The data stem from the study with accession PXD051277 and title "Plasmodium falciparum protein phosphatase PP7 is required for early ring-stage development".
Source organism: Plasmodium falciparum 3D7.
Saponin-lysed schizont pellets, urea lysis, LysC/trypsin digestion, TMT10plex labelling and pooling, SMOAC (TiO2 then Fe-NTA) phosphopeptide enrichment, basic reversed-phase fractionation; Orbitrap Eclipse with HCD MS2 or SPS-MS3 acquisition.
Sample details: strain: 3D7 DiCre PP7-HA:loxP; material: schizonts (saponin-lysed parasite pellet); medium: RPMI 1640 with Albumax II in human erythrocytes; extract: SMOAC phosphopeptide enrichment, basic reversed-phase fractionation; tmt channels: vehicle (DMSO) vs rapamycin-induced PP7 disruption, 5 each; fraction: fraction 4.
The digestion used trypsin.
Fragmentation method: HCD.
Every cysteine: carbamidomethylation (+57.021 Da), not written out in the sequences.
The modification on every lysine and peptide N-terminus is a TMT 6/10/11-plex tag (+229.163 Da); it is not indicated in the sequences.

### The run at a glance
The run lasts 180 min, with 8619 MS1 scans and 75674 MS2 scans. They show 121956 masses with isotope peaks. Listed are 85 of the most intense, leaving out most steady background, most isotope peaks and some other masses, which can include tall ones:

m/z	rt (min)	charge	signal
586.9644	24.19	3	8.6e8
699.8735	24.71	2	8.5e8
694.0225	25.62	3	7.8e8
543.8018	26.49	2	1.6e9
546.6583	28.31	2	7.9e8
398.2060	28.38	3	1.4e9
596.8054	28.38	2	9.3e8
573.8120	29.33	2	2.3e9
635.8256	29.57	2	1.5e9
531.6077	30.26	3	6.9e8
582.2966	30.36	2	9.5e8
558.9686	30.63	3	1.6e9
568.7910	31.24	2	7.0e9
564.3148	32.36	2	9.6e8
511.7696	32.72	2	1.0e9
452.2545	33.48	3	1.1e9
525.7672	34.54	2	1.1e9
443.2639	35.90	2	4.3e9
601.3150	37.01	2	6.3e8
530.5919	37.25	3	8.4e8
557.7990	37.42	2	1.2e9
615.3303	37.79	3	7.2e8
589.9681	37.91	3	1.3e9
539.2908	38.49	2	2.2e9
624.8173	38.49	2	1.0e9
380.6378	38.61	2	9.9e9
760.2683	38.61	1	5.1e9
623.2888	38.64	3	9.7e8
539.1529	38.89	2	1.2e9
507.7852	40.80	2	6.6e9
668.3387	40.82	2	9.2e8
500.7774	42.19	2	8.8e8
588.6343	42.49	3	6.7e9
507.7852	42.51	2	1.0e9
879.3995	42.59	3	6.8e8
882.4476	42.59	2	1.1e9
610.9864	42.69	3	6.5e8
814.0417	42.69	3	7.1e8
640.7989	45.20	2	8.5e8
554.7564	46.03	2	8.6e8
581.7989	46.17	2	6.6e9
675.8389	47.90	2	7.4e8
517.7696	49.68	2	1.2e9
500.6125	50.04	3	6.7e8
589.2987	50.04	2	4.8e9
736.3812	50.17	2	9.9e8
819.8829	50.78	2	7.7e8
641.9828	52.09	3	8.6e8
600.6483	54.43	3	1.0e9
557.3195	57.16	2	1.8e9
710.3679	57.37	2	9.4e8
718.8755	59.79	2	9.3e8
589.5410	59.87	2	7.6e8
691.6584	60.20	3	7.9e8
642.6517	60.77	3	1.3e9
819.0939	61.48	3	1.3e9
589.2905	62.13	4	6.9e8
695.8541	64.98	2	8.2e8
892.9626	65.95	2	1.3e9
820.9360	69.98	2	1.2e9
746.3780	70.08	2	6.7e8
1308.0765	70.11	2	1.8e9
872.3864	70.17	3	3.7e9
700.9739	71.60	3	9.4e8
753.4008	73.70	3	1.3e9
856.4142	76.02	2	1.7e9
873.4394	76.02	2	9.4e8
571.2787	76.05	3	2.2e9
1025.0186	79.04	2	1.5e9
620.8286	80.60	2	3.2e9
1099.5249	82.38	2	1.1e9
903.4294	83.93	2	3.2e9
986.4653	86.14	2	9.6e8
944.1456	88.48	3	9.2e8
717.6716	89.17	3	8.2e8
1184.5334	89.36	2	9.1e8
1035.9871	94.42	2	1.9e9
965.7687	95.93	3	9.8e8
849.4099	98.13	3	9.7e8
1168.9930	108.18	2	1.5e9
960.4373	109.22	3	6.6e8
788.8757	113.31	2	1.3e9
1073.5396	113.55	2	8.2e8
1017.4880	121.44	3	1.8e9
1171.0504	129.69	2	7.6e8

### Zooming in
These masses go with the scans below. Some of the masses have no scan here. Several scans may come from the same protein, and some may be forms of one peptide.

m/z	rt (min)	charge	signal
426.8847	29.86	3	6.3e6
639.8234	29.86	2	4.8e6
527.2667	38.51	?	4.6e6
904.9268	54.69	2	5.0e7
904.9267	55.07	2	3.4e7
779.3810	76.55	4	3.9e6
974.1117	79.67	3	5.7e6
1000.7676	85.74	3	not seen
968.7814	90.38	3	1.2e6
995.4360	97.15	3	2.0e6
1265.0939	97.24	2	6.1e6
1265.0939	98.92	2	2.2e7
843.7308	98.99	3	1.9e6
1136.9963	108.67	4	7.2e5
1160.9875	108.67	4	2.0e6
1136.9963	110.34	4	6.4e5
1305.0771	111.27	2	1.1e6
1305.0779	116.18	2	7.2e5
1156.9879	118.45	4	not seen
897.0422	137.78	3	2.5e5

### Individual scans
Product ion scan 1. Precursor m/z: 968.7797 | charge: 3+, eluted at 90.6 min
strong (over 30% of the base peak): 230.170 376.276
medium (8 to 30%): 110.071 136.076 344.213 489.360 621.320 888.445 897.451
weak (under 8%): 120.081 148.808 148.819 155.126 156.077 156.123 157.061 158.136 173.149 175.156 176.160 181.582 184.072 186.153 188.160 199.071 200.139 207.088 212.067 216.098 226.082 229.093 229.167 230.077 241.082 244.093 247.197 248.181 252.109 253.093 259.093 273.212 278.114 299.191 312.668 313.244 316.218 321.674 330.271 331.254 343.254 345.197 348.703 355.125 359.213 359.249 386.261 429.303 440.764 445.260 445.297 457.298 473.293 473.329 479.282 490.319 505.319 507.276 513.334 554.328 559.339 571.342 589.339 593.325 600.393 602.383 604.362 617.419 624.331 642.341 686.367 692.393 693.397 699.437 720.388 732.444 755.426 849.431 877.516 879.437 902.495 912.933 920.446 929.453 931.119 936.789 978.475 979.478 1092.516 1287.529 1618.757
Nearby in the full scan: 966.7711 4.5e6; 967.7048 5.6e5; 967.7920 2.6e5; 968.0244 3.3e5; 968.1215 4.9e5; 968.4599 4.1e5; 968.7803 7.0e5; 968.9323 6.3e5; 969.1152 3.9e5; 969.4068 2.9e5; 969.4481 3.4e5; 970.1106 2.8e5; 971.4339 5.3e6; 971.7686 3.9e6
Fragment matches: 376.276 [y1+], 440.764 [y5++], 554.328 [y7++], 344.213 [b1+], 507.276 [b2+], 621.320 [b3+], 720.388 [b4+], 849.431 [b5+], 978.475 [b6+], 1092.516 [b7+], 359.249 [y1-NH3+], 602.383 [y3-NH3+], 316.218 [a1+], 479.282 [a2+], 593.325 [a3+], 692.393 [a4+], 120.081 [imm F], 136.076 [imm Y], 230.170 [whole tag], 979.478 [b6+ 13C]
Ranked matches:
  NYNVEENMEYDS[+79.9663]LNNFSRK [75%]
  NYNVEENMEY[+79.9663]DSLNNFSRK [25%]
Source protein: Syntaxin, Qa-SNARE family (PF3D7_1104100, Q8IIW1)

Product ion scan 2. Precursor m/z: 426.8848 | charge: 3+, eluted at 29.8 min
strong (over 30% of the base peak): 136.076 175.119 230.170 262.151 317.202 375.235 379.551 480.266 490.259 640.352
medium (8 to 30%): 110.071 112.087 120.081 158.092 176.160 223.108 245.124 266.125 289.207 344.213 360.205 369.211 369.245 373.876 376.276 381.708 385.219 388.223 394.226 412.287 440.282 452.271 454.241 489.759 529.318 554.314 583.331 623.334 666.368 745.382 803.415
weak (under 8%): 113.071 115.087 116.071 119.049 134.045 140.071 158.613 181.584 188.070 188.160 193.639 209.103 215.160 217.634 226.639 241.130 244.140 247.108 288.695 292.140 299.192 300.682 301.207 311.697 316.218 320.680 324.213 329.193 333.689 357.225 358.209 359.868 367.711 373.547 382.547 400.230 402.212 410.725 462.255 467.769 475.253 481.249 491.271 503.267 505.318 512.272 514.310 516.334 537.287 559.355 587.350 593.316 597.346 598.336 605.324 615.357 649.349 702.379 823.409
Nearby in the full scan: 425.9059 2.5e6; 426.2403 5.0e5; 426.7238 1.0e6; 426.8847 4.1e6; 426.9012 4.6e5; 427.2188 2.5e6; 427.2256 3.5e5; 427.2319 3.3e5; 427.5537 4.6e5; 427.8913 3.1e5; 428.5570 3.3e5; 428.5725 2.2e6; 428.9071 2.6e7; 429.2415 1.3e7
Fragment matches: 175.119 [y1+], 262.151 [y2+], 375.235 [y3+], 317.202 [b1+], 480.266 [b2+], 158.092 [y1-NH3+], 244.140 [y2-H2O+], 245.124 [y2-NH3+], 357.225 [y3-H2O+], 358.209 [y3-NH3+], 514.310 [y4-NH3+], 300.682 [y5-H3PO4++], 462.255 [b2-H2O+], 289.207 [a1+], 452.271 [a2+], 394.226 [precursor-H3PO4+++], 112.087 [imm R-NH3], 136.076 [imm Y], 230.170 [whole tag]
Ranked matches:
  SYTS[+79.9663]RISR [90%]
  SYT[+79.9663]SRISR [5%]
Source protein: Syntaxin, Qa-SNARE family (PF3D7_1104100, Q8IIW1)

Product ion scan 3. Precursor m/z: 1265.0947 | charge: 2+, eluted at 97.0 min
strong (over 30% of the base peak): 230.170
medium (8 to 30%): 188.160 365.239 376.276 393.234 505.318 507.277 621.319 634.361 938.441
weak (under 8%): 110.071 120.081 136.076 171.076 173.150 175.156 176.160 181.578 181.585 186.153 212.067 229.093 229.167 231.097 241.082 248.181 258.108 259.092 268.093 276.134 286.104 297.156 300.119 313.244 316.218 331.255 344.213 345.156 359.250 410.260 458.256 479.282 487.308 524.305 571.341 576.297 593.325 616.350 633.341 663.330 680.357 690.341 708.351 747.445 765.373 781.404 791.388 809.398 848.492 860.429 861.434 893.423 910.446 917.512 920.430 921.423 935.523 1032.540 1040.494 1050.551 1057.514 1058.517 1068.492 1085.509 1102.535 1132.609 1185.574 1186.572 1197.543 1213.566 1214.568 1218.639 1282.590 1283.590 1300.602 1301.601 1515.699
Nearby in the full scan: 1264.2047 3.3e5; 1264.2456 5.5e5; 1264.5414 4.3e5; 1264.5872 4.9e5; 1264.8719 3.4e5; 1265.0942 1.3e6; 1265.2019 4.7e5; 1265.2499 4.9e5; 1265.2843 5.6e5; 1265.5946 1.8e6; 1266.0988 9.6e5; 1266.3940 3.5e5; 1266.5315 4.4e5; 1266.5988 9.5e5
Fragment matches: 376.276 [y1+], 505.318 [y2+], 634.361 [y3+], 747.445 [y4+], 848.492 [y5+], 935.523 [y6+], 1050.551 [y7+], 393.234 [b1+], 507.277 [b2+], 621.319 [b3+], 708.351 [b4+], 809.398 [b5+], 938.441 [b6+], 1085.509 [b7+], 1213.566 [b8+], 359.250 [y1-NH3+], 487.308 [y2-H2O+], 616.350 [y3-H2O+], 917.512 [y6-H2O+], 1032.540 [y7-H2O+], 1218.639 [y9-H3PO4+], 690.341 [b4-H2O+], 791.388 [b5-H2O+], 920.430 [b6-H2O+], 921.423 [b6-NH3+], 1068.492 [b7-NH3+], 1282.590 [b9-H3PO4+], 365.239 [a1+], 479.282 [a2+], 593.325 [a3+], 680.357 [a4+], 781.404 [a5+], 910.446 [a6+], 1057.514 [a7+], 1185.574 [a8+], 229.093 [int. NN], 231.097 [int. TE], 241.082 [int. EE-H2O], 259.092 [int. EE], 276.134 [int. FQ], 120.081 [imm F], 136.076 [imm Y], 230.170 [whole tag], 1058.517 [a7+ 13C], 1186.572 [a8+ 13C], 1214.568 [b8+ 13C], 1283.590 [b9-H3PO4+ 13C]
Ranked matches:
  YNNSTEFQS[+79.9663]VDSTIEEK [95%]
  YNNSTEFQSVDS[+79.9663]TIEEK [5%]
Source protein: Syntaxin, Qa-SNARE family (PF3D7_1104100, Q8IIW1)

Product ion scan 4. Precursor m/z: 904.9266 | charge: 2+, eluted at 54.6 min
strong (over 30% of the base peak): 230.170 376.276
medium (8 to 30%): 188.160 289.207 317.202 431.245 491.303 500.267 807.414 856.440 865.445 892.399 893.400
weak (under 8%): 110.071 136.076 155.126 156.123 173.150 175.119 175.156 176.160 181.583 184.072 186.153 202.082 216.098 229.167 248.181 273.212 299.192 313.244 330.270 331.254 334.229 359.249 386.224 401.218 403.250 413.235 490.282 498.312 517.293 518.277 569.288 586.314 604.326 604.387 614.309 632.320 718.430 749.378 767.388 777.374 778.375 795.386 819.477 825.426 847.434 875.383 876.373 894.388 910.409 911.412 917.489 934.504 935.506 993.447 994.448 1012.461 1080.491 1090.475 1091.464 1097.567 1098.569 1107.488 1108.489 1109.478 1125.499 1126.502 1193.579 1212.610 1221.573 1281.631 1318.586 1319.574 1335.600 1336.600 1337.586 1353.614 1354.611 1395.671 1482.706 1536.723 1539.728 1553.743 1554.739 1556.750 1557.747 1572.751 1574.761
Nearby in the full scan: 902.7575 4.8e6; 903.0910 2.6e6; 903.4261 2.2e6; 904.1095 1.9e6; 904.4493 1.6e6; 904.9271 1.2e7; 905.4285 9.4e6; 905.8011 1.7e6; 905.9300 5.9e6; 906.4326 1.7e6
Fragment matches: 376.276 [y1+], 491.303 [y2+], 604.387 [y3+], 718.430 [y4+], 819.477 [y5+], 934.504 [y6+], 1097.567 [y7+], 317.202 [b1+], 431.245 [b2+], 359.249 [y1-NH3+], 413.235 [b2-H2O+], 500.267 [b3-H3PO4+], 614.309 [b4-H3PO4+], 777.374 [b5-H3PO4+], 892.399 [b6-H3PO4+], 993.447 [b7-H3PO4+], 1107.488 [b8-H3PO4+], 1335.600 [b10-H3PO4+], 289.207 [a1+], 403.250 [a2+], 136.076 [imm Y], 230.170 [whole tag], 994.448 [b7-H3PO4+ 13C]
Ranked matches:
  SNS[+79.9663]NYDTNIDK [90%]
  SNSNYDT[+79.9663]NIDK [5%]
Source protein: Syntaxin, Qa-SNARE family (PF3D7_1104100, Q8IIW1)

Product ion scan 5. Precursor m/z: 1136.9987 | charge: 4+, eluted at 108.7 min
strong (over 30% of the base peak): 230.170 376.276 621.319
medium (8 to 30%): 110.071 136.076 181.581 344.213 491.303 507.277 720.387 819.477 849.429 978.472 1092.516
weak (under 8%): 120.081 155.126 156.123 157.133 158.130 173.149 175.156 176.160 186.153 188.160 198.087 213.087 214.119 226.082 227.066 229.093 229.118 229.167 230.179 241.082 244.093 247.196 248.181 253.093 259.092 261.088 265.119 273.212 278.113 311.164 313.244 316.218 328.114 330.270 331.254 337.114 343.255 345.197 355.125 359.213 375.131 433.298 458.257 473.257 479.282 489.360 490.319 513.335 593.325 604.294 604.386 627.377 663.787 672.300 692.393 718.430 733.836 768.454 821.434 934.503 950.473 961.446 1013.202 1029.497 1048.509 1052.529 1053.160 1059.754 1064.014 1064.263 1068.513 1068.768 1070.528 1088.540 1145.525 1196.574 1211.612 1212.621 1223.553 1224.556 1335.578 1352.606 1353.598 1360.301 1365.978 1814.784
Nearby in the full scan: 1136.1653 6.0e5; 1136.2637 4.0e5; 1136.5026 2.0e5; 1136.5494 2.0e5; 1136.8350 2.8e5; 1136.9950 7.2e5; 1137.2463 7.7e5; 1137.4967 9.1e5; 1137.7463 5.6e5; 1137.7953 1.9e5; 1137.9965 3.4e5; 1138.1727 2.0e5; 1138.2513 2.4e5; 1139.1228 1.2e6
Fragment matches: 376.276 [y1+], 491.303 [y2+], 604.386 [y3+], 718.430 [y4+], 819.477 [y5+], 934.503 [y6+], 1211.612 [y8+], 344.213 [b1+], 507.277 [b2+], 621.319 [b3+], 720.387 [b4+], 849.429 [b5+], 978.472 [b6+], 1092.516 [b7+], 1223.553 [b8+], 1352.606 [b9+], 604.294 [b3-NH3+], 961.446 [b6-NH3+], 1335.578 [b9-NH3+], 316.218 [a1+], 479.282 [a2+], 593.325 [a3+], 692.393 [a4+], 821.434 [a5+], 950.473 [a6+], 214.119 [int. NV], 226.082 [int. EN-H2O], 229.093 [int. NN], 229.118 [int. VE], 241.082 [int. EE-H2O], 244.093 [int. EN], 259.092 [int. EE], 278.113 [int. YN], 375.131 [int. ENM], 120.081 [imm F], 136.076 [imm Y], 230.170 [whole tag], 1212.621 [y8+ 13C], 1353.598 [b9+ 13C]
Ranked matches:
  NYNVEENMEYDS[+79.9663]LNNFSRKS[+79.9663]NS[+79.9663]NYDTNIDK [10%]
  NYNVEENMEYDSLNNFS[+79.9663]RKS[+79.9663]NS[+79.9663]NYDTNIDK [10%]
  NYNVEENMEYDS[+79.9663]LNNFS[+79.9663]RKS[+79.9663]NSNYDTNIDK [10%]
  NYNVEENMEYDS[+79.9663]LNNFS[+79.9663]RKSNS[+79.9663]NYDTNIDK [10%]
Source protein: Syntaxin, Qa-SNARE family (PF3D7_1104100, Q8IIW1), if the peptide is right

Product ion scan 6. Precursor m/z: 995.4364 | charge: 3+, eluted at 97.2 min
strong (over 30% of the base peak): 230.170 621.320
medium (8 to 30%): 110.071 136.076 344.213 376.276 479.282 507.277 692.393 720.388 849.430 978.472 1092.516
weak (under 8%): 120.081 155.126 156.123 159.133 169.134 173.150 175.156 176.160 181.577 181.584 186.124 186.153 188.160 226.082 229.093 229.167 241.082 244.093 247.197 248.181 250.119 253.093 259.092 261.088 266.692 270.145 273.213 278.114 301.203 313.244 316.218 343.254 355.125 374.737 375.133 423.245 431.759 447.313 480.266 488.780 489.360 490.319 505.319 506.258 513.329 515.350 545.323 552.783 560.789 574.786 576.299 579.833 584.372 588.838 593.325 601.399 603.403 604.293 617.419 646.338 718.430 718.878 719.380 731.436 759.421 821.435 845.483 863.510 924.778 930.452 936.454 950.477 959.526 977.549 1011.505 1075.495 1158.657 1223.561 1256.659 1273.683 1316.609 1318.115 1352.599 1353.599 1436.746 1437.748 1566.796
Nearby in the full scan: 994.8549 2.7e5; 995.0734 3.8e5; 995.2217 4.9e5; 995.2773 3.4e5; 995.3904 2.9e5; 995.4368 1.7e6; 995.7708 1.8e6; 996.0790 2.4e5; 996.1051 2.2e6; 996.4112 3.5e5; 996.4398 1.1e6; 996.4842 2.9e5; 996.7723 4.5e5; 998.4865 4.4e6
Fragment matches: 376.276 [y1+], 266.692 [y2++], 344.213 [b1+], 507.277 [b2+], 621.320 [b3+], 720.388 [b4+], 849.430 [b5+], 978.472 [b6+], 1092.516 [b7+], 1223.561 [b8+], 1352.599 [b9+], 515.350 [y2-NH3+], 601.399 [y3-H3PO4+], 301.203 [y3-H3PO4++], 374.737 [y4-H3PO4++], 431.759 [y5-H3PO4++], 488.780 [y6-H3PO4++], 545.323 [y7-H3PO4++], 588.838 [y8-H3PO4++], 604.293 [b3-NH3+], 1075.495 [b7-NH3+], 316.218 [a1+], 479.282 [a2+], 593.325 [a3+], 692.393 [a4+], 821.435 [a5+], 950.477 [a6+], 375.133 [int. ENM], 120.081 [imm F], 136.076 [imm Y], 230.170 [whole tag], 1353.599 [b9+ 13C]
Ranked matches:
  NYNVEENMEY[+79.9663]DSLNNFS[+79.9663]RK [90%]
  NYNVEENMEYDS[+79.9663]LNNFS[+79.9663]RK [10%]
Source protein: Syntaxin, Qa-SNARE family (PF3D7_1104100, Q8IIW1)

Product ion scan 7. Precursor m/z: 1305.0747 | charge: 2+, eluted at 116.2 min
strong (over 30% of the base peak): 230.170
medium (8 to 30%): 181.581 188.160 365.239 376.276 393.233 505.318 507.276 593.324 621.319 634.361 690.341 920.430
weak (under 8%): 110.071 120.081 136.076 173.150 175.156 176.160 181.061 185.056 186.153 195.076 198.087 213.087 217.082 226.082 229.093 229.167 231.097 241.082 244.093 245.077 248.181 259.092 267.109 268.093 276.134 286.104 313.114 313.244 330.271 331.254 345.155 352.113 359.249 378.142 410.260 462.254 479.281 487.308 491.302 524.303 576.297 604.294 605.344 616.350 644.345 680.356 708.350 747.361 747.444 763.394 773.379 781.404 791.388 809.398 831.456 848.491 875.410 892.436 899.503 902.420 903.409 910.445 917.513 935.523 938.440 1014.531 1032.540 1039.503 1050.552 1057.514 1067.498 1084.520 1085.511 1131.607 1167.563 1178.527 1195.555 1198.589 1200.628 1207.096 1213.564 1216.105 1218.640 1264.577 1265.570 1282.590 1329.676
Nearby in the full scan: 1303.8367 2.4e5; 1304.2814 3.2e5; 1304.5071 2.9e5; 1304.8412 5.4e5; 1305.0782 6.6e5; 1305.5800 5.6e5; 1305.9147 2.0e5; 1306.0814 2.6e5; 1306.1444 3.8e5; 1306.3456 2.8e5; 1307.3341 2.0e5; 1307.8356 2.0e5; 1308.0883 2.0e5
Relative to scan 3, this peptide measures about 79.96 Da heavier. The peaks in common include that scan's b6+, b7+, b8+, y1+, y2+, y3+, y4+ and y5+.
Fragment matches: 376.276 [y1+], 505.318 [y2+], 634.361 [y3+], 747.444 [y4+], 848.491 [y5+], 393.233 [b1+], 507.276 [b2+], 621.319 [b3+], 708.350 [b4+], 809.398 [b5+], 938.440 [b6+], 1085.511 [b7+], 1213.564 [b8+], 359.249 [y1-NH3+], 487.308 [y2-H2O+], 616.350 [y3-H2O+], 917.513 [y6-H3PO4+], 1032.540 [y7-H3PO4+], 1131.607 [y8-H3PO4+], 902.420 [y13-H3PO4++], 604.294 [b3-NH3+], 690.341 [b4-H2O+], 791.388 [b5-H2O+], 920.430 [b6-H2O+], 1067.498 [b7-H2O+], 1195.555 [b8-H2O+], 1282.590 [b9-H3PO4+], 365.239 [a1+], 479.281 [a2+], 593.324 [a3+], 680.356 [a4+], 781.404 [a5+], 910.445 [a6+], 1057.514 [a7+], 213.087 [int. TE-H2O], 229.093 [int. NN], 231.097 [int. TE], 241.082 [int. EE-H2O], 259.092 [int. EE], 276.134 [int. FQ], 120.081 [imm F], 136.076 [imm Y], 230.170 [whole tag]
Ranked matches:
  YNNSTEFQS[+79.9663]VDS[+79.9663]TIEEK [90%]
Source protein: Syntaxin, Qa-SNARE family (PF3D7_1104100, Q8IIW1)

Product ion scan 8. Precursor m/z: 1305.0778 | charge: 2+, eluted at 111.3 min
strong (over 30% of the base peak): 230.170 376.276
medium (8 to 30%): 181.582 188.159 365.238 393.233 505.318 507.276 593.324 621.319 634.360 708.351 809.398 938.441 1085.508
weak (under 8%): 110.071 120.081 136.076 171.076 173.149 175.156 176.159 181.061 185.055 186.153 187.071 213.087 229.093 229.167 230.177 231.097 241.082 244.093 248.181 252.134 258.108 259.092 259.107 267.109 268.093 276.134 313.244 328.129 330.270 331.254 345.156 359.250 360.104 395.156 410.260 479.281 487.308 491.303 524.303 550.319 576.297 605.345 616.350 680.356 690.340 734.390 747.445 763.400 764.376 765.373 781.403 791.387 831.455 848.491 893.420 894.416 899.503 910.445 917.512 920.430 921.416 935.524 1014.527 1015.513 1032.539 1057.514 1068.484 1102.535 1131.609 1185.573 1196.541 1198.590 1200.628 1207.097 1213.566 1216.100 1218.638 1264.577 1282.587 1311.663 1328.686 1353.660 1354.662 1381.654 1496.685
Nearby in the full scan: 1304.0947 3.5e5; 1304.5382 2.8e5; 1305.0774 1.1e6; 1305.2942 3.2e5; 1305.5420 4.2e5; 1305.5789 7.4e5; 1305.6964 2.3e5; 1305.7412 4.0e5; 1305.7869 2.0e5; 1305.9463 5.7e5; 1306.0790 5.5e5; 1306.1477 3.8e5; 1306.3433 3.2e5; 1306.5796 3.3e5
The same precursor as scan 7, but 5 min earlier. Shared peaks include that scan's b6+, b7+, b8+, y1+, y2+, y3+, y4+ and y5+.
Fragment matches: 376.276 [y1+], 505.318 [y2+], 634.360 [y3+], 747.445 [y4+], 848.491 [y5+], 393.233 [b1+], 507.276 [b2+], 621.319 [b3+], 708.351 [b4+], 809.398 [b5+], 938.441 [b6+], 1085.508 [b7+], 1213.566 [b8+], 359.250 [y1-NH3+], 487.308 [y2-H2O+], 616.350 [y3-H2O+], 917.512 [y6-H3PO4+], 1032.539 [y7-H3PO4+], 1131.609 [y8-H3PO4+], 690.340 [b4-H2O+], 791.387 [b5-H2O+], 920.430 [b6-H2O+], 921.416 [b6-NH3+], 1068.484 [b7-NH3+], 1196.541 [b8-NH3+], 1282.587 [b9-H3PO4+], 1381.654 [b10-H3PO4+], 1496.685 [b11-H3PO4+], 365.238 [a1+], 479.281 [a2+], 593.324 [a3+], 680.356 [a4+], 781.403 [a5+], 910.445 [a6+], 1057.514 [a7+], 1185.573 [a8+], 213.087 [int. TE-H2O], 229.093 [int. NN], 231.097 [int. TE], 241.082 [int. EE-H2O], 259.092 [int. EE], 276.134 [int. FQ], 120.081 [imm F], 136.076 [imm Y], 230.170 [whole tag]
Ranked matches:
  YNNSTEFQS[+79.9663]VDS[+79.9663]TIEEK [95%]
Source protein: Syntaxin, Qa-SNARE family (PF3D7_1104100, Q8IIW1)

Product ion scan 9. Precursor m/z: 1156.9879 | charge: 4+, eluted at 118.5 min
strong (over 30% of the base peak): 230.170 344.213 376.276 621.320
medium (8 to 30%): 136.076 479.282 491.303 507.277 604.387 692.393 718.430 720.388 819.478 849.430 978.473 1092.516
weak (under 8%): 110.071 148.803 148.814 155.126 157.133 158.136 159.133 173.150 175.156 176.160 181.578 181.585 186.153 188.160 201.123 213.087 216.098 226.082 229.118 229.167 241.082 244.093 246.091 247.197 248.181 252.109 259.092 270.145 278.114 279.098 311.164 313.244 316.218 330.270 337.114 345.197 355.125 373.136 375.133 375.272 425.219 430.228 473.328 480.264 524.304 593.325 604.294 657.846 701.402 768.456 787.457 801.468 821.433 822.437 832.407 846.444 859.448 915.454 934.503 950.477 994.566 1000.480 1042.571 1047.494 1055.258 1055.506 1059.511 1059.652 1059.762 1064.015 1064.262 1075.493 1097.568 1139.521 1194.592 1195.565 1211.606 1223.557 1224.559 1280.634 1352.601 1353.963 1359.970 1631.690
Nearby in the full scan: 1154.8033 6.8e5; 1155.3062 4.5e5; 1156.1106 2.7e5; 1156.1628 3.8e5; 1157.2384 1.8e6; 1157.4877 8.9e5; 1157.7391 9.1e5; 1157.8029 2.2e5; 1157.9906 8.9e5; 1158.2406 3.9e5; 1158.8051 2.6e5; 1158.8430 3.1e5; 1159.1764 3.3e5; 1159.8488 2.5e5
Fragment matches: 376.276 [y1+], 491.303 [y2+], 604.387 [y3+], 718.430 [y4+], 819.478 [y5+], 934.503 [y6+], 1097.568 [y7+], 1211.606 [y8+], 344.213 [b1+], 507.277 [b2+], 621.320 [b3+], 720.388 [b4+], 849.430 [b5+], 978.473 [b6+], 1092.516 [b7+], 1223.557 [b8+], 1352.601 [b9+], 701.402 [y4-NH3+], 801.468 [y5-H2O+], 1194.592 [y8-NH3+], 1280.634 [y9-H3PO4+], 604.294 [b3-NH3+], 832.407 [b5-NH3+], 1075.493 [b7-NH3+], 316.218 [a1+], 479.282 [a2+], 593.325 [a3+], 692.393 [a4+], 821.433 [a5+], 950.477 [a6+], 1195.565 [a8+], 201.123 [int. VE-CO], 216.098 [int. TN], 226.082 [int. EN-H2O], 229.118 [int. VE], 241.082 [int. EE-H2O], 244.093 [int. EN], 246.091 [int. NM], 259.092 [int. EE], 278.114 [int. YN], 279.098 [int. YD], 355.125 [int. EEN-H2O], 373.136 [int. EEN], 375.133 [int. ENM], 136.076 [imm Y], 230.170 [whole tag], 1224.559 [b8+ 13C]
Ranked matches:
  NYNVEENMEYDS[+79.9663]LNNFS[+79.9663]RKS[+79.9663]NS[+79.9663]NYDTNIDK [35%]
  NYNVEENMEY[+79.9663]DS[+79.9663]LNNFSRKS[+79.9663]NS[+79.9663]NYDTNIDK [20%]
  NYNVEENMEY[+79.9663]DSLNNFS[+79.9663]RKS[+79.9663]NS[+79.9663]NYDTNIDK [15%]
  NYNVEENMEY[+79.9663]DS[+79.9663]LNNFS[+79.9663]RKSNS[+79.9663]NYDTNIDK [15%]
Source protein: Syntaxin, Qa-SNARE family (PF3D7_1104100, Q8IIW1)

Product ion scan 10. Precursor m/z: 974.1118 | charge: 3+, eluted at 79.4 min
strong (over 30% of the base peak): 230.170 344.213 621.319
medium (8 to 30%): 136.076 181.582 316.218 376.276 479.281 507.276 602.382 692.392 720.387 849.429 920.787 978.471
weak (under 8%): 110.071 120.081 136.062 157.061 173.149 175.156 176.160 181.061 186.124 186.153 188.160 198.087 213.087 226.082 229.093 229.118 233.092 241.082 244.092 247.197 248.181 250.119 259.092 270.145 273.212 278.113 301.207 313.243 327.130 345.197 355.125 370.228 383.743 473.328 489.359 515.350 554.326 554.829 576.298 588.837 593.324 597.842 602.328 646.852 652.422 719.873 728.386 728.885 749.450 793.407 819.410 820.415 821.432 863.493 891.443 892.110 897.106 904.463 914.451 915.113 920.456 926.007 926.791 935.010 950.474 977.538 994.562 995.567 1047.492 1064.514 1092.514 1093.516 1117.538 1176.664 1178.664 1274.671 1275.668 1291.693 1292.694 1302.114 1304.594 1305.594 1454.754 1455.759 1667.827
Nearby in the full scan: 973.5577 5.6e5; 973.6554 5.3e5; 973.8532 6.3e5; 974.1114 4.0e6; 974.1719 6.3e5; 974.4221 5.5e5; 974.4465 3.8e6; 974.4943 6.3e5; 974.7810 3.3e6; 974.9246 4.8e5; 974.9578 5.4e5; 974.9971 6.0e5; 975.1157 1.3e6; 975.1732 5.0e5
Compared with scan 6, the neutral mass is about 63.97 Da lighter. Shared peaks include scan 6's b1+, b2+, b3+, b4+, b5+, b6+, b7+ and y1+.
Fragment matches: 376.276 [y1+], 383.743 [y4++], 994.562 [y6+], 554.326 [y7++], 344.213 [b1+], 507.276 [b2+], 621.319 [b3+], 720.387 [b4+], 849.429 [b5+], 978.471 [b6+], 1092.514 [b7+], 515.350 [y2-NH3+], 602.382 [y3-NH3+], 749.450 [y4-NH3+], 863.493 [y5-NH3+], 977.538 [y6-NH3+], 1176.664 [y8-H3PO4+], 588.837 [y8-H3PO4++], 1291.693 [y9-H3PO4+], 1454.754 [y10-H3PO4+], 1304.594 [b9-CH4SO+], 316.218 [a1+], 479.281 [a2+], 593.324 [a3+], 692.392 [a4+], 821.432 [a5+], 950.474 [a6+], 1064.514 [a7+], 226.082 [int. EN-H2O], 229.093 [int. NN], 229.118 [int. VE], 241.082 [int. EE-H2O], 244.092 [int. EN], 250.119 [int. YN-CO], 259.092 [int. EE], 278.113 [int. YN], 120.081 [imm F], 136.076 [imm Y], 230.170 [whole tag], 1093.516 [b7+ 13C], 1292.694 [y9-H3PO4+ 13C], 1305.594 [b9-CH4SO+ 13C]
Ranked matches:
  NYNVEENM[+15.9949]EYDS[+79.9663]LNNFSRK [99%]
Source protein: Syntaxin, Qa-SNARE family (PF3D7_1104100, Q8IIW1)

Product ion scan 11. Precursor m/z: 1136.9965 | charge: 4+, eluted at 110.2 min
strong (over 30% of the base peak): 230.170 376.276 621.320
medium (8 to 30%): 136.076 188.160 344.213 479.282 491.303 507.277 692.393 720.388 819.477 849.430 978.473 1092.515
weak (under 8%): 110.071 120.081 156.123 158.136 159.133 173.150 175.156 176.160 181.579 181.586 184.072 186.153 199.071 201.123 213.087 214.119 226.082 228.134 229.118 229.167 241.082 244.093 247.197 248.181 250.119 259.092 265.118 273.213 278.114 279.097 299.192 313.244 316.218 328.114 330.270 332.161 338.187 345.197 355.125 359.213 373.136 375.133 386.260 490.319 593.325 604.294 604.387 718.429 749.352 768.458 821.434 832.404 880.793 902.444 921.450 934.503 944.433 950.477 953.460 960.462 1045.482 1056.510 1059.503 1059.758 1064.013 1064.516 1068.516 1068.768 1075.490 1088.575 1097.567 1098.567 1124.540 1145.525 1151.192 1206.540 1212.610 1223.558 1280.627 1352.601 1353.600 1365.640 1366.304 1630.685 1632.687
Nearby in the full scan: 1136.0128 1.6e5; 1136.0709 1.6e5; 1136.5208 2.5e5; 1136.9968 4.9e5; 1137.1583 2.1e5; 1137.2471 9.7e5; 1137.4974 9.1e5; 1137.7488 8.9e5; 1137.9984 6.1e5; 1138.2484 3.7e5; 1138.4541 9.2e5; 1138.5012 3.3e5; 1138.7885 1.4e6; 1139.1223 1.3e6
Fragment matches: 376.276 [y1+], 491.303 [y2+], 604.387 [y3+], 718.429 [y4+], 819.477 [y5+], 934.503 [y6+], 1097.567 [y7+], 344.213 [b1+], 507.277 [b2+], 621.320 [b3+], 720.388 [b4+], 849.430 [b5+], 978.473 [b6+], 1092.515 [b7+], 1223.558 [b8+], 1352.601 [b9+], 1630.685 [b11+], 1280.627 [y9-H3PO4+], 1365.640 [y18-H3PO4++], 604.294 [b3-NH3+], 832.404 [b5-NH3+], 960.462 [b6-H2O+], 1075.490 [b7-NH3+], 1206.540 [b8-NH3+], 316.218 [a1+], 479.282 [a2+], 593.325 [a3+], 692.393 [a4+], 821.434 [a5+], 950.477 [a6+], 1064.516 [a7+], 201.123 [int. SL], 214.119 [int. NV], 226.082 [int. EN-H2O], 228.134 [int. LN], 229.118 [int. VE], 241.082 [int. EE-H2O], 244.093 [int. EN], 250.119 [int. YN-CO], 259.092 [int. EE], 278.114 [int. YN], 279.097 [int. YD], 355.125 [int. EEN-H2O], 373.136 [int. EEN], 375.133 [int. ENM], 120.081 [imm F], 136.076 [imm Y], 230.170 [whole tag], 1098.567 [y7+ 13C], 1353.600 [b9+ 13C]
Ranked matches:
  NYNVEENMEYDSLNNFS[+79.9663]RKS[+79.9663]NS[+79.9663]NYDTNIDK [45%]
  NYNVEENMEYDS[+79.9663]LNNFSRKS[+79.9663]NS[+79.9663]NYDTNIDK [15%]
  NYNVEENMEYDS[+79.9663]LNNFS[+79.9663]RKSNS[+79.9663]NYDTNIDK [15%]
  NYNVEENMEYDS[+79.9663]LNNFS[+79.9663]RKS[+79.9663]NSNYDTNIDK [5%]
Source protein: Syntaxin, Qa-SNARE family (PF3D7_1104100, Q8IIW1)

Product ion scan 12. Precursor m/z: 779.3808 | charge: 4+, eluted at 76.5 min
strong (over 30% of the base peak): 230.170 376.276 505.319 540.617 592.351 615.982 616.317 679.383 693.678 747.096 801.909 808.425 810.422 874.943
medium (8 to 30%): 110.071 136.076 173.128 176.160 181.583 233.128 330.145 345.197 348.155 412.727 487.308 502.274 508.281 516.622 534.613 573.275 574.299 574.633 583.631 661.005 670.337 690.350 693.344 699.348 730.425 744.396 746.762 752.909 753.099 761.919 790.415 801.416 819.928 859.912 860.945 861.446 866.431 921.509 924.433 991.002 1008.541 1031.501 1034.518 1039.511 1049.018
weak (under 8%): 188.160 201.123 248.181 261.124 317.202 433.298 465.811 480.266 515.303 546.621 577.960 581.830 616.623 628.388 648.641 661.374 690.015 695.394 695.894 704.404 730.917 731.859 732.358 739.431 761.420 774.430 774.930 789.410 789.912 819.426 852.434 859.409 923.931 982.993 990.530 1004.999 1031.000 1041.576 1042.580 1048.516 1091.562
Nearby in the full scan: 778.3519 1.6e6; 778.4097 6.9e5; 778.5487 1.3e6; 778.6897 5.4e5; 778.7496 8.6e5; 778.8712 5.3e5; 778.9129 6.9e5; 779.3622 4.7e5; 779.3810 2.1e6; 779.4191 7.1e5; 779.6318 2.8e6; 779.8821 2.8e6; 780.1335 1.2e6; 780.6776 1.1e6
Fragment matches: 376.276 [y1+], 505.319 [y2+], 592.351 [y3+], 679.383 [y4+], 808.425 [y5+], 921.509 [y6+], 1008.541 [y7+], 699.348 [y10++], 317.202 [b1+], 480.266 [b2+], 412.727 [b5++], 859.409 [b12++], 573.275 [b12+++], 923.931 [b13++], 648.641 [b14+++], 487.308 [y2-H2O+], 661.374 [y4-H2O+], 790.415 [y5-H2O+], 990.530 [y7-H2O+], 690.350 [y10-H2O++], 581.830 [b8-H3PO4++], 695.394 [b10-H3PO4++], 752.909 [b11-H3PO4++], 810.422 [b12-H3PO4++], 874.943 [b13-H3PO4++], 1004.999 [b15-H3PO4++], 1048.516 [b16-H3PO4++], 173.128 [int. SI-CO], 201.123 [int. SI], 233.128 [int. PY-CO], 261.124 [int. PY], 330.145 [int. PYS-H2O], 348.155 [int. PYS], 136.076 [imm Y], 230.170 [whole tag], 695.894 [b10-H3PO4++ 13C], 859.912 [b12++ 13C], 924.433 [b13++ 13C], 1049.018 [b16-H3PO4++ 13C]
Ranked matches:
  SYTSRIS[+79.9663]RINDDEPYSIESSEK [55%]
  SYTS[+79.9663]RISRINDDEPYSIESSEK [20%]
  SYT[+79.9663]SRISRINDDEPYSIESSEK [20%]
Source protein: Syntaxin, Qa-SNARE family (PF3D7_1104100, Q8IIW1)

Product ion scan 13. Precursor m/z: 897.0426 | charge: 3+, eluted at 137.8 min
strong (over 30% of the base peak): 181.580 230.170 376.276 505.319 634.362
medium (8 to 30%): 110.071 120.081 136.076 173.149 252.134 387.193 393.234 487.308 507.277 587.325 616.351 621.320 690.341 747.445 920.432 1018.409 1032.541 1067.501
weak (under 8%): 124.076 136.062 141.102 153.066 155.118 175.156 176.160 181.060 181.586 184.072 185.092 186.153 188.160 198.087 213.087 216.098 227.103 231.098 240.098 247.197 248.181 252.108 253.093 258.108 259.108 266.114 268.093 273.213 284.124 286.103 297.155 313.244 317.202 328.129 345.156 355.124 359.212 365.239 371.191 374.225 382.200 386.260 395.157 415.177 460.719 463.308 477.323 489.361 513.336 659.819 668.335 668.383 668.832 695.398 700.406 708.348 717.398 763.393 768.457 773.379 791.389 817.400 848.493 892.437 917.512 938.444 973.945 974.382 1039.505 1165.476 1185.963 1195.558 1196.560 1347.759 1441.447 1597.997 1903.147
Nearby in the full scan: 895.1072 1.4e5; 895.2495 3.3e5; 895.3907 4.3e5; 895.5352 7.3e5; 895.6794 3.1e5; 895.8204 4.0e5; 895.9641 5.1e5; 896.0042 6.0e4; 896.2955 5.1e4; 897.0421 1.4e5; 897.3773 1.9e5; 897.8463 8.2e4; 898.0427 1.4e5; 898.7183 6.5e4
Against scan 8, the neutral mass is about 79.96 Da heavier. Shared peaks include that scan's b2+, b3+, b4+, y1+, y2+, y3+, y4+ and y5+. Shifted by that mass: that scan's b6+ to 1018.409, b7+ to 1165.476.
Fragment matches: 376.276 [y1+], 505.319 [y2+], 634.362 [y3+], 747.445 [y4+], 374.225 [y4++], 848.493 [y5+], 393.234 [b1+], 507.277 [b2+], 621.320 [b3+], 708.348 [b4+], 1018.409 [b6+], 1165.476 [b7+], 487.308 [y2-H2O+], 616.351 [y3-H2O+], 917.512 [y6-H3PO4+], 1032.541 [y7-H3PO4+], 690.341 [b4-H2O+], 791.389 [b5-H3PO4+], 920.432 [b6-H3PO4+], 1067.501 [b7-H3PO4+], 1195.558 [b8-H3PO4+], 365.239 [a1+], 120.081 [imm F], 136.076 [imm Y], 230.170 [whole tag], 1196.560 [b8-H3PO4+ 13C]
Ranked matches:
  YNNST[+79.9663]EFQS[+79.9663]VDS[+79.9663]TIEEK [80%]
  YNNS[+79.9663]TEFQS[+79.9663]VDS[+79.9663]TIEEK [15%]
Source protein: Syntaxin, Qa-SNARE family (PF3D7_1104100, Q8IIW1)

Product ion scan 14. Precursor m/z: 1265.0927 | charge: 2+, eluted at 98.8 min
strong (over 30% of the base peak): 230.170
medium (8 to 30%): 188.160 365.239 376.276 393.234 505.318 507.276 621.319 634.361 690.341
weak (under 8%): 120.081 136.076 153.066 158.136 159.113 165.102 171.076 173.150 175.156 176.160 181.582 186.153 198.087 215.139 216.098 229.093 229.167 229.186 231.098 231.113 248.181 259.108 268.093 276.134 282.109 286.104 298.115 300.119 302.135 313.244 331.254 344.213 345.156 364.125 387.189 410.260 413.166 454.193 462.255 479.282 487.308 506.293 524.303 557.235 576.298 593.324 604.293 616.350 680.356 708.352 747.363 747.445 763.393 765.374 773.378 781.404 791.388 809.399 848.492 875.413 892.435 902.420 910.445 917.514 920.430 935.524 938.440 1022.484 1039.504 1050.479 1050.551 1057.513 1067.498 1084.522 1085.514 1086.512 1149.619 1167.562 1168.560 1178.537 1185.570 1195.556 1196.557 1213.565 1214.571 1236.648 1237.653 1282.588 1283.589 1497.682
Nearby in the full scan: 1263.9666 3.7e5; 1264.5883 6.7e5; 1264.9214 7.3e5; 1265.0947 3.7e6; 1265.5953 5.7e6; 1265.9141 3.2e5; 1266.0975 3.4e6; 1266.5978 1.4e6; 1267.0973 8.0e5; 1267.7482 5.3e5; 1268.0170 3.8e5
The same precursor as scan 3, but 2 min later. Shared peaks include scan 3's b8+, y1+, y2+, y3+, y4+, y5+, y6+ and y7+.
Fragment matches: 376.276 [y1+], 505.318 [y2+], 634.361 [y3+], 747.445 [y4+], 848.492 [y5+], 935.524 [y6+], 1050.551 [y7+], 1149.619 [y8+], 393.234 [b1+], 507.276 [b2+], 621.319 [b3+], 708.352 [b4+], 809.399 [b5+], 938.440 [b6+], 1085.514 [b7+], 1213.565 [b8+], 487.308 [y2-H2O+], 616.350 [y3-H2O+], 917.514 [y6-H2O+], 902.420 [y13-H2O++], 604.293 [b3-NH3+], 690.341 [b4-H2O+], 791.388 [b5-H2O+], 920.430 [b6-H2O+], 1067.498 [b7-H2O+], 1195.556 [b8-H2O+], 1282.588 [b9-H3PO4+], 365.239 [a1+], 479.282 [a2+], 593.324 [a3+], 680.356 [a4+], 781.404 [a5+], 910.445 [a6+], 1057.513 [a7+], 1185.570 [a8+], 215.139 [int. TI], 229.093 [int. NN], 231.098 [int. TE], 276.134 [int. FQ], 302.135 [int. VDS], 120.081 [imm F], 136.076 [imm Y], 230.170 [whole tag], 1086.512 [b7+ 13C], 1196.557 [b8-H2O+ 13C], 1214.571 [b8+ 13C], 1283.589 [b9-H3PO4+ 13C]
Ranked matches:
  YNNSTEFQS[+79.9663]VDSTIEEK [98%]
Source protein: Syntaxin, Qa-SNARE family (PF3D7_1104100, Q8IIW1)

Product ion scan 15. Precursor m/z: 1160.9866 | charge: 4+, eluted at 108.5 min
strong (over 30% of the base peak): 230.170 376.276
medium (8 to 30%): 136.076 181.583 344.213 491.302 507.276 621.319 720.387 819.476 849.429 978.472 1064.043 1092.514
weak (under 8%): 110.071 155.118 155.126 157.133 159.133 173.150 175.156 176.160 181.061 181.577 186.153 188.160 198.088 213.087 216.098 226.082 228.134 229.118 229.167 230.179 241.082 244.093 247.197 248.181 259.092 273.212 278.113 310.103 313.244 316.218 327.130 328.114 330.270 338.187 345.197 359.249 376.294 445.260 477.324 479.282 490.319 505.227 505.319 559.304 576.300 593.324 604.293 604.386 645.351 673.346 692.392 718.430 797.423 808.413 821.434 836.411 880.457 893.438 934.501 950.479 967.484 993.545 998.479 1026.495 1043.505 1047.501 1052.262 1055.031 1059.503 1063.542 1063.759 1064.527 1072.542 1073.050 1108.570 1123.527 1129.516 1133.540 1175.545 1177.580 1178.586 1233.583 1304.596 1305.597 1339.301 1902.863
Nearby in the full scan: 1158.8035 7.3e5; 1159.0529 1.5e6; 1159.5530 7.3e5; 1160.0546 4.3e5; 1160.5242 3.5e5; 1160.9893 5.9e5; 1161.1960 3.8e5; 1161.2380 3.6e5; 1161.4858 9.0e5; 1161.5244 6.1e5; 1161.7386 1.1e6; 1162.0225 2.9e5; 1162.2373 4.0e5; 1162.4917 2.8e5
Fragment matches: 376.276 [y1+], 491.302 [y2+], 604.386 [y3+], 718.430 [y4+], 819.476 [y5+], 934.501 [y6+], 344.213 [b1+], 507.276 [b2+], 621.319 [b3+], 720.387 [b4+], 849.429 [b5+], 978.472 [b6+], 1092.514 [b7+], 359.249 [y1-NH3+], 604.293 [b3-NH3+], 1175.545 [b8-CH4SO+], 1304.596 [b9-CH4SO+], 316.218 [a1+], 479.282 [a2+], 593.324 [a3+], 692.392 [a4+], 821.434 [a5+], 950.479 [a6+], 1064.527 [a7+], 136.076 [imm Y], 230.170 [whole tag]
Ranked matches:
  NYNVEENM[+15.9949]EYDS[+79.9663]LNNFS[+79.9663]RKS[+79.9663]NS[+79.9663]NYDTNIDK [15%]
  NYNVEENM[+15.9949]EY[+79.9663]DS[+79.9663]LNNFSRKS[+79.9663]NS[+79.9663]NYDTNIDK [5%]
  NYNVEENM[+15.9949]EY[+79.9663]DSLNNFS[+79.9663]RKS[+79.9663]NS[+79.9663]NYDTNIDK [5%]
  NYNVEENM[+15.9949]EYDS[+79.9663]LNNFSRKS[+79.9663]NS[+79.9663]NY[+79.9663]DTNIDK [5%]
Source protein: Syntaxin, Qa-SNARE family (PF3D7_1104100, Q8IIW1), if the peptide is right

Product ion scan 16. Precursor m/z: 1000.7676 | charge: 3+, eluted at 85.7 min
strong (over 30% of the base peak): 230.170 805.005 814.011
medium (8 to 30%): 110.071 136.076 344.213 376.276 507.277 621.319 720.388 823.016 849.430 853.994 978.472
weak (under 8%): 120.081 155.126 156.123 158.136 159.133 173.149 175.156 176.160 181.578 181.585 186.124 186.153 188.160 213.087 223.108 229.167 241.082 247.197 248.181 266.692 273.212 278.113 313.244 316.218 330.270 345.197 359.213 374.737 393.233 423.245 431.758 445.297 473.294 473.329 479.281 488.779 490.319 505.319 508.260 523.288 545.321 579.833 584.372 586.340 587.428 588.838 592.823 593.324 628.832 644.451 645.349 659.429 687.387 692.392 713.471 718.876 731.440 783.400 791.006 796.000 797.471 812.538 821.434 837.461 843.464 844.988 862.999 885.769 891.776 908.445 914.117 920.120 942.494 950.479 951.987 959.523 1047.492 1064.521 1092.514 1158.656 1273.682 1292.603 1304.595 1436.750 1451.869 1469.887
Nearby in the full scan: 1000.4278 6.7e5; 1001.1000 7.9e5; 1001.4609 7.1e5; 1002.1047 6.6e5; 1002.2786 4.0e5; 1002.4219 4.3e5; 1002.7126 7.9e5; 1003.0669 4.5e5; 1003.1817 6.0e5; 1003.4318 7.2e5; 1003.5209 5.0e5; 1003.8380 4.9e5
Against scan 10, this peptide measures about 79.97 Da heavier. Recurring here: that scan's b1+, b2+, b3+, b4+, b5+, b6+, b7+ and y1+.
Fragment matches: 376.276 [y1+], 266.692 [y2++], 344.213 [b1+], 507.277 [b2+], 621.319 [b3+], 720.388 [b4+], 849.430 [b5+], 978.472 [b6+], 1092.514 [b7+], 374.737 [y4-H3PO4++], 431.758 [y5-H3PO4++], 488.779 [y6-H3PO4++], 545.321 [y7-H3PO4++], 588.838 [y8-H3PO4++], 1304.595 [b9-CH4SO+], 316.218 [a1+], 479.281 [a2+], 593.324 [a3+], 692.392 [a4+], 821.434 [a5+], 950.479 [a6+], 1064.521 [a7+], 120.081 [imm F], 136.076 [imm Y], 230.170 [whole tag]
Ranked matches:
  NYNVEENM[+15.9949]EY[+79.9663]DSLNNFS[+79.9663]RK [80%]
  NYNVEENM[+15.9949]EYDS[+79.9663]LNNFS[+79.9663]RK [20%]
Source protein: Syntaxin, Qa-SNARE family (PF3D7_1104100, Q8IIW1)

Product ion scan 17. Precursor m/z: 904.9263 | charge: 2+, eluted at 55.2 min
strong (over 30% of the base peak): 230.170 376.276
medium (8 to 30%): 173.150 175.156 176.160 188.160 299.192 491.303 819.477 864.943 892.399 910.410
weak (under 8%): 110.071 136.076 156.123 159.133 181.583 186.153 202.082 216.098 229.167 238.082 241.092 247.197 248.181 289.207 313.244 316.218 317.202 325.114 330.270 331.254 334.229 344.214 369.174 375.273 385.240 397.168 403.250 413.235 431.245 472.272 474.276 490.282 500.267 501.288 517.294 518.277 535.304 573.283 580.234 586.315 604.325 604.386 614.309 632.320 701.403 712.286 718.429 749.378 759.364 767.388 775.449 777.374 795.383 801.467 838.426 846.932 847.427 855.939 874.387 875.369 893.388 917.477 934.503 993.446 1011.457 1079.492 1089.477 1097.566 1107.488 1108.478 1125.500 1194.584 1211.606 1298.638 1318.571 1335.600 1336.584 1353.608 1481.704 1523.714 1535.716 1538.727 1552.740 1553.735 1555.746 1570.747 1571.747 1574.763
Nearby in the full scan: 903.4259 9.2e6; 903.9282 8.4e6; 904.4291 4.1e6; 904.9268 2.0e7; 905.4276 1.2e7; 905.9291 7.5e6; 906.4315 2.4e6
The same precursor as scan 4. A modification may sit on another residue here, which would move the fragments between the two sites. Recurring here: scan 4's y1+, y2+, y3+, y4+, y5+, y6+ and y7+.
Fragment matches: 376.276 [y1+], 491.303 [y2+], 604.386 [y3+], 718.429 [y4+], 819.477 [y5+], 934.503 [y6+], 1097.566 [y7+], 1211.606 [y8+], 1298.638 [y9+], 397.168 [b1+], 712.286 [b4+], 474.276 [y2-NH3+], 701.403 [y4-NH3+], 801.467 [y5-H2O+], 917.477 [y6-NH3+], 1194.584 [y8-NH3+], 413.235 [b2-H3PO4+], 500.267 [b3-H3PO4+], 580.234 [b3-H2O+], 614.309 [b4-H3PO4+], 777.374 [b5-H3PO4+], 892.399 [b6-H3PO4+], 993.446 [b7-H3PO4+], 1107.488 [b8-H3PO4+], 1335.600 [b10-H3PO4+], 369.174 [a1+], 855.939 [precursor-H3PO4++], 136.076 [imm Y], 230.170 [whole tag]
Ranked matches:
  S[+79.9663]NSNYDTNIDK [70%]
  SNS[+79.9663]NYDTNIDK [25%]
Source protein: Syntaxin, Qa-SNARE family (PF3D7_1104100, Q8IIW1)

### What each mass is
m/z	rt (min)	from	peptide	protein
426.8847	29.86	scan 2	SYTS[+79.9663]RISR (site uncertain)	Syntaxin, Qa-SNARE family (Q8IIW1)
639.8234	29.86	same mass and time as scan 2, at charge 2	SYTS[+79.9663]RISR (site uncertain)	Syntaxin, Qa-SNARE family (Q8IIW1)
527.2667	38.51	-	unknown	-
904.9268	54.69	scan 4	SNS[+79.9663]NYDTNIDK (site uncertain)	Syntaxin, Qa-SNARE family (Q8IIW1)
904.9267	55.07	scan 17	S[+79.9663]NSNYDTNIDK (site uncertain)	Syntaxin, Qa-SNARE family (Q8IIW1)
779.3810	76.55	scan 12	SYTSRIS[+79.9663]RINDDEPYSIESSEK (site uncertain)	Syntaxin, Qa-SNARE family (Q8IIW1)
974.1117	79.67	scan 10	NYNVEENM[+15.9949]EYDS[+79.9663]LNNFSRK	Syntaxin, Qa-SNARE family (Q8IIW1)
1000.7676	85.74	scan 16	NYNVEENM[+15.9949]EY[+79.9663]DSLNNFS[+79.9663]RK (site uncertain)	Syntaxin, Qa-SNARE family (Q8IIW1)
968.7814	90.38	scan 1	NYNVEENMEYDS[+79.9663]LNNFSRK (site uncertain)	Syntaxin, Qa-SNARE family (Q8IIW1)
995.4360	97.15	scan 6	NYNVEENMEY[+79.9663]DSLNNFS[+79.9663]RK (site uncertain)	Syntaxin, Qa-SNARE family (Q8IIW1)
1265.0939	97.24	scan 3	YNNSTEFQS[+79.9663]VDSTIEEK (site uncertain)	Syntaxin, Qa-SNARE family (Q8IIW1)
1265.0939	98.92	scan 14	YNNSTEFQS[+79.9663]VDSTIEEK	Syntaxin, Qa-SNARE family (Q8IIW1)
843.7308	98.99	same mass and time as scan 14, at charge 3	YNNSTEFQS[+79.9663]VDSTIEEK	Syntaxin, Qa-SNARE family (Q8IIW1)
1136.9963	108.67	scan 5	NYNVEENMEYDS[+79.9663]LNNFSRKS[+79.9663]NS[+79.9663]NYDTNIDK (only a guess)	Syntaxin, Qa-SNARE family (Q8IIW1), if the peptide is right
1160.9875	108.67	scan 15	NYNVEENM[+15.9949]EYDS[+79.9663]LNNFS[+79.9663]RKS[+79.9663]NS[+79.9663]NYDTNIDK (only a guess)	Syntaxin, Qa-SNARE family (Q8IIW1), if the peptide is right
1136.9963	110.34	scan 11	NYNVEENMEYDSLNNFS[+79.9663]RKS[+79.9663]NS[+79.9663]NYDTNIDK (site uncertain)	Syntaxin, Qa-SNARE family (Q8IIW1)
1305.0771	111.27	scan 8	YNNSTEFQS[+79.9663]VDS[+79.9663]TIEEK	Syntaxin, Qa-SNARE family (Q8IIW1)
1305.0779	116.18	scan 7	YNNSTEFQS[+79.9663]VDS[+79.9663]TIEEK	Syntaxin, Qa-SNARE family (Q8IIW1)
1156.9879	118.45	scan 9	NYNVEENMEYDS[+79.9663]LNNFS[+79.9663]RKS[+79.9663]NS[+79.9663]NYDTNIDK (site uncertain)	Syntaxin, Qa-SNARE family (Q8IIW1)
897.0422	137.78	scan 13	YNNST[+79.9663]EFQS[+79.9663]VDS[+79.9663]TIEEK (site uncertain)	Syntaxin, Qa-SNARE family (Q8IIW1)

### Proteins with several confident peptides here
- Scans 1, 2, 3, 4, 6, 7, 8, 9, 10, 11, 12, 13, 14, 16 and 17: 6 peptides of Syntaxin, Qa-SNARE family (PF3D7_1104100, Q8IIW1). These scans cover residues 36-57, 132-161 and 183-199 of its 347 residues. Scans 5 and 15 may belong here too.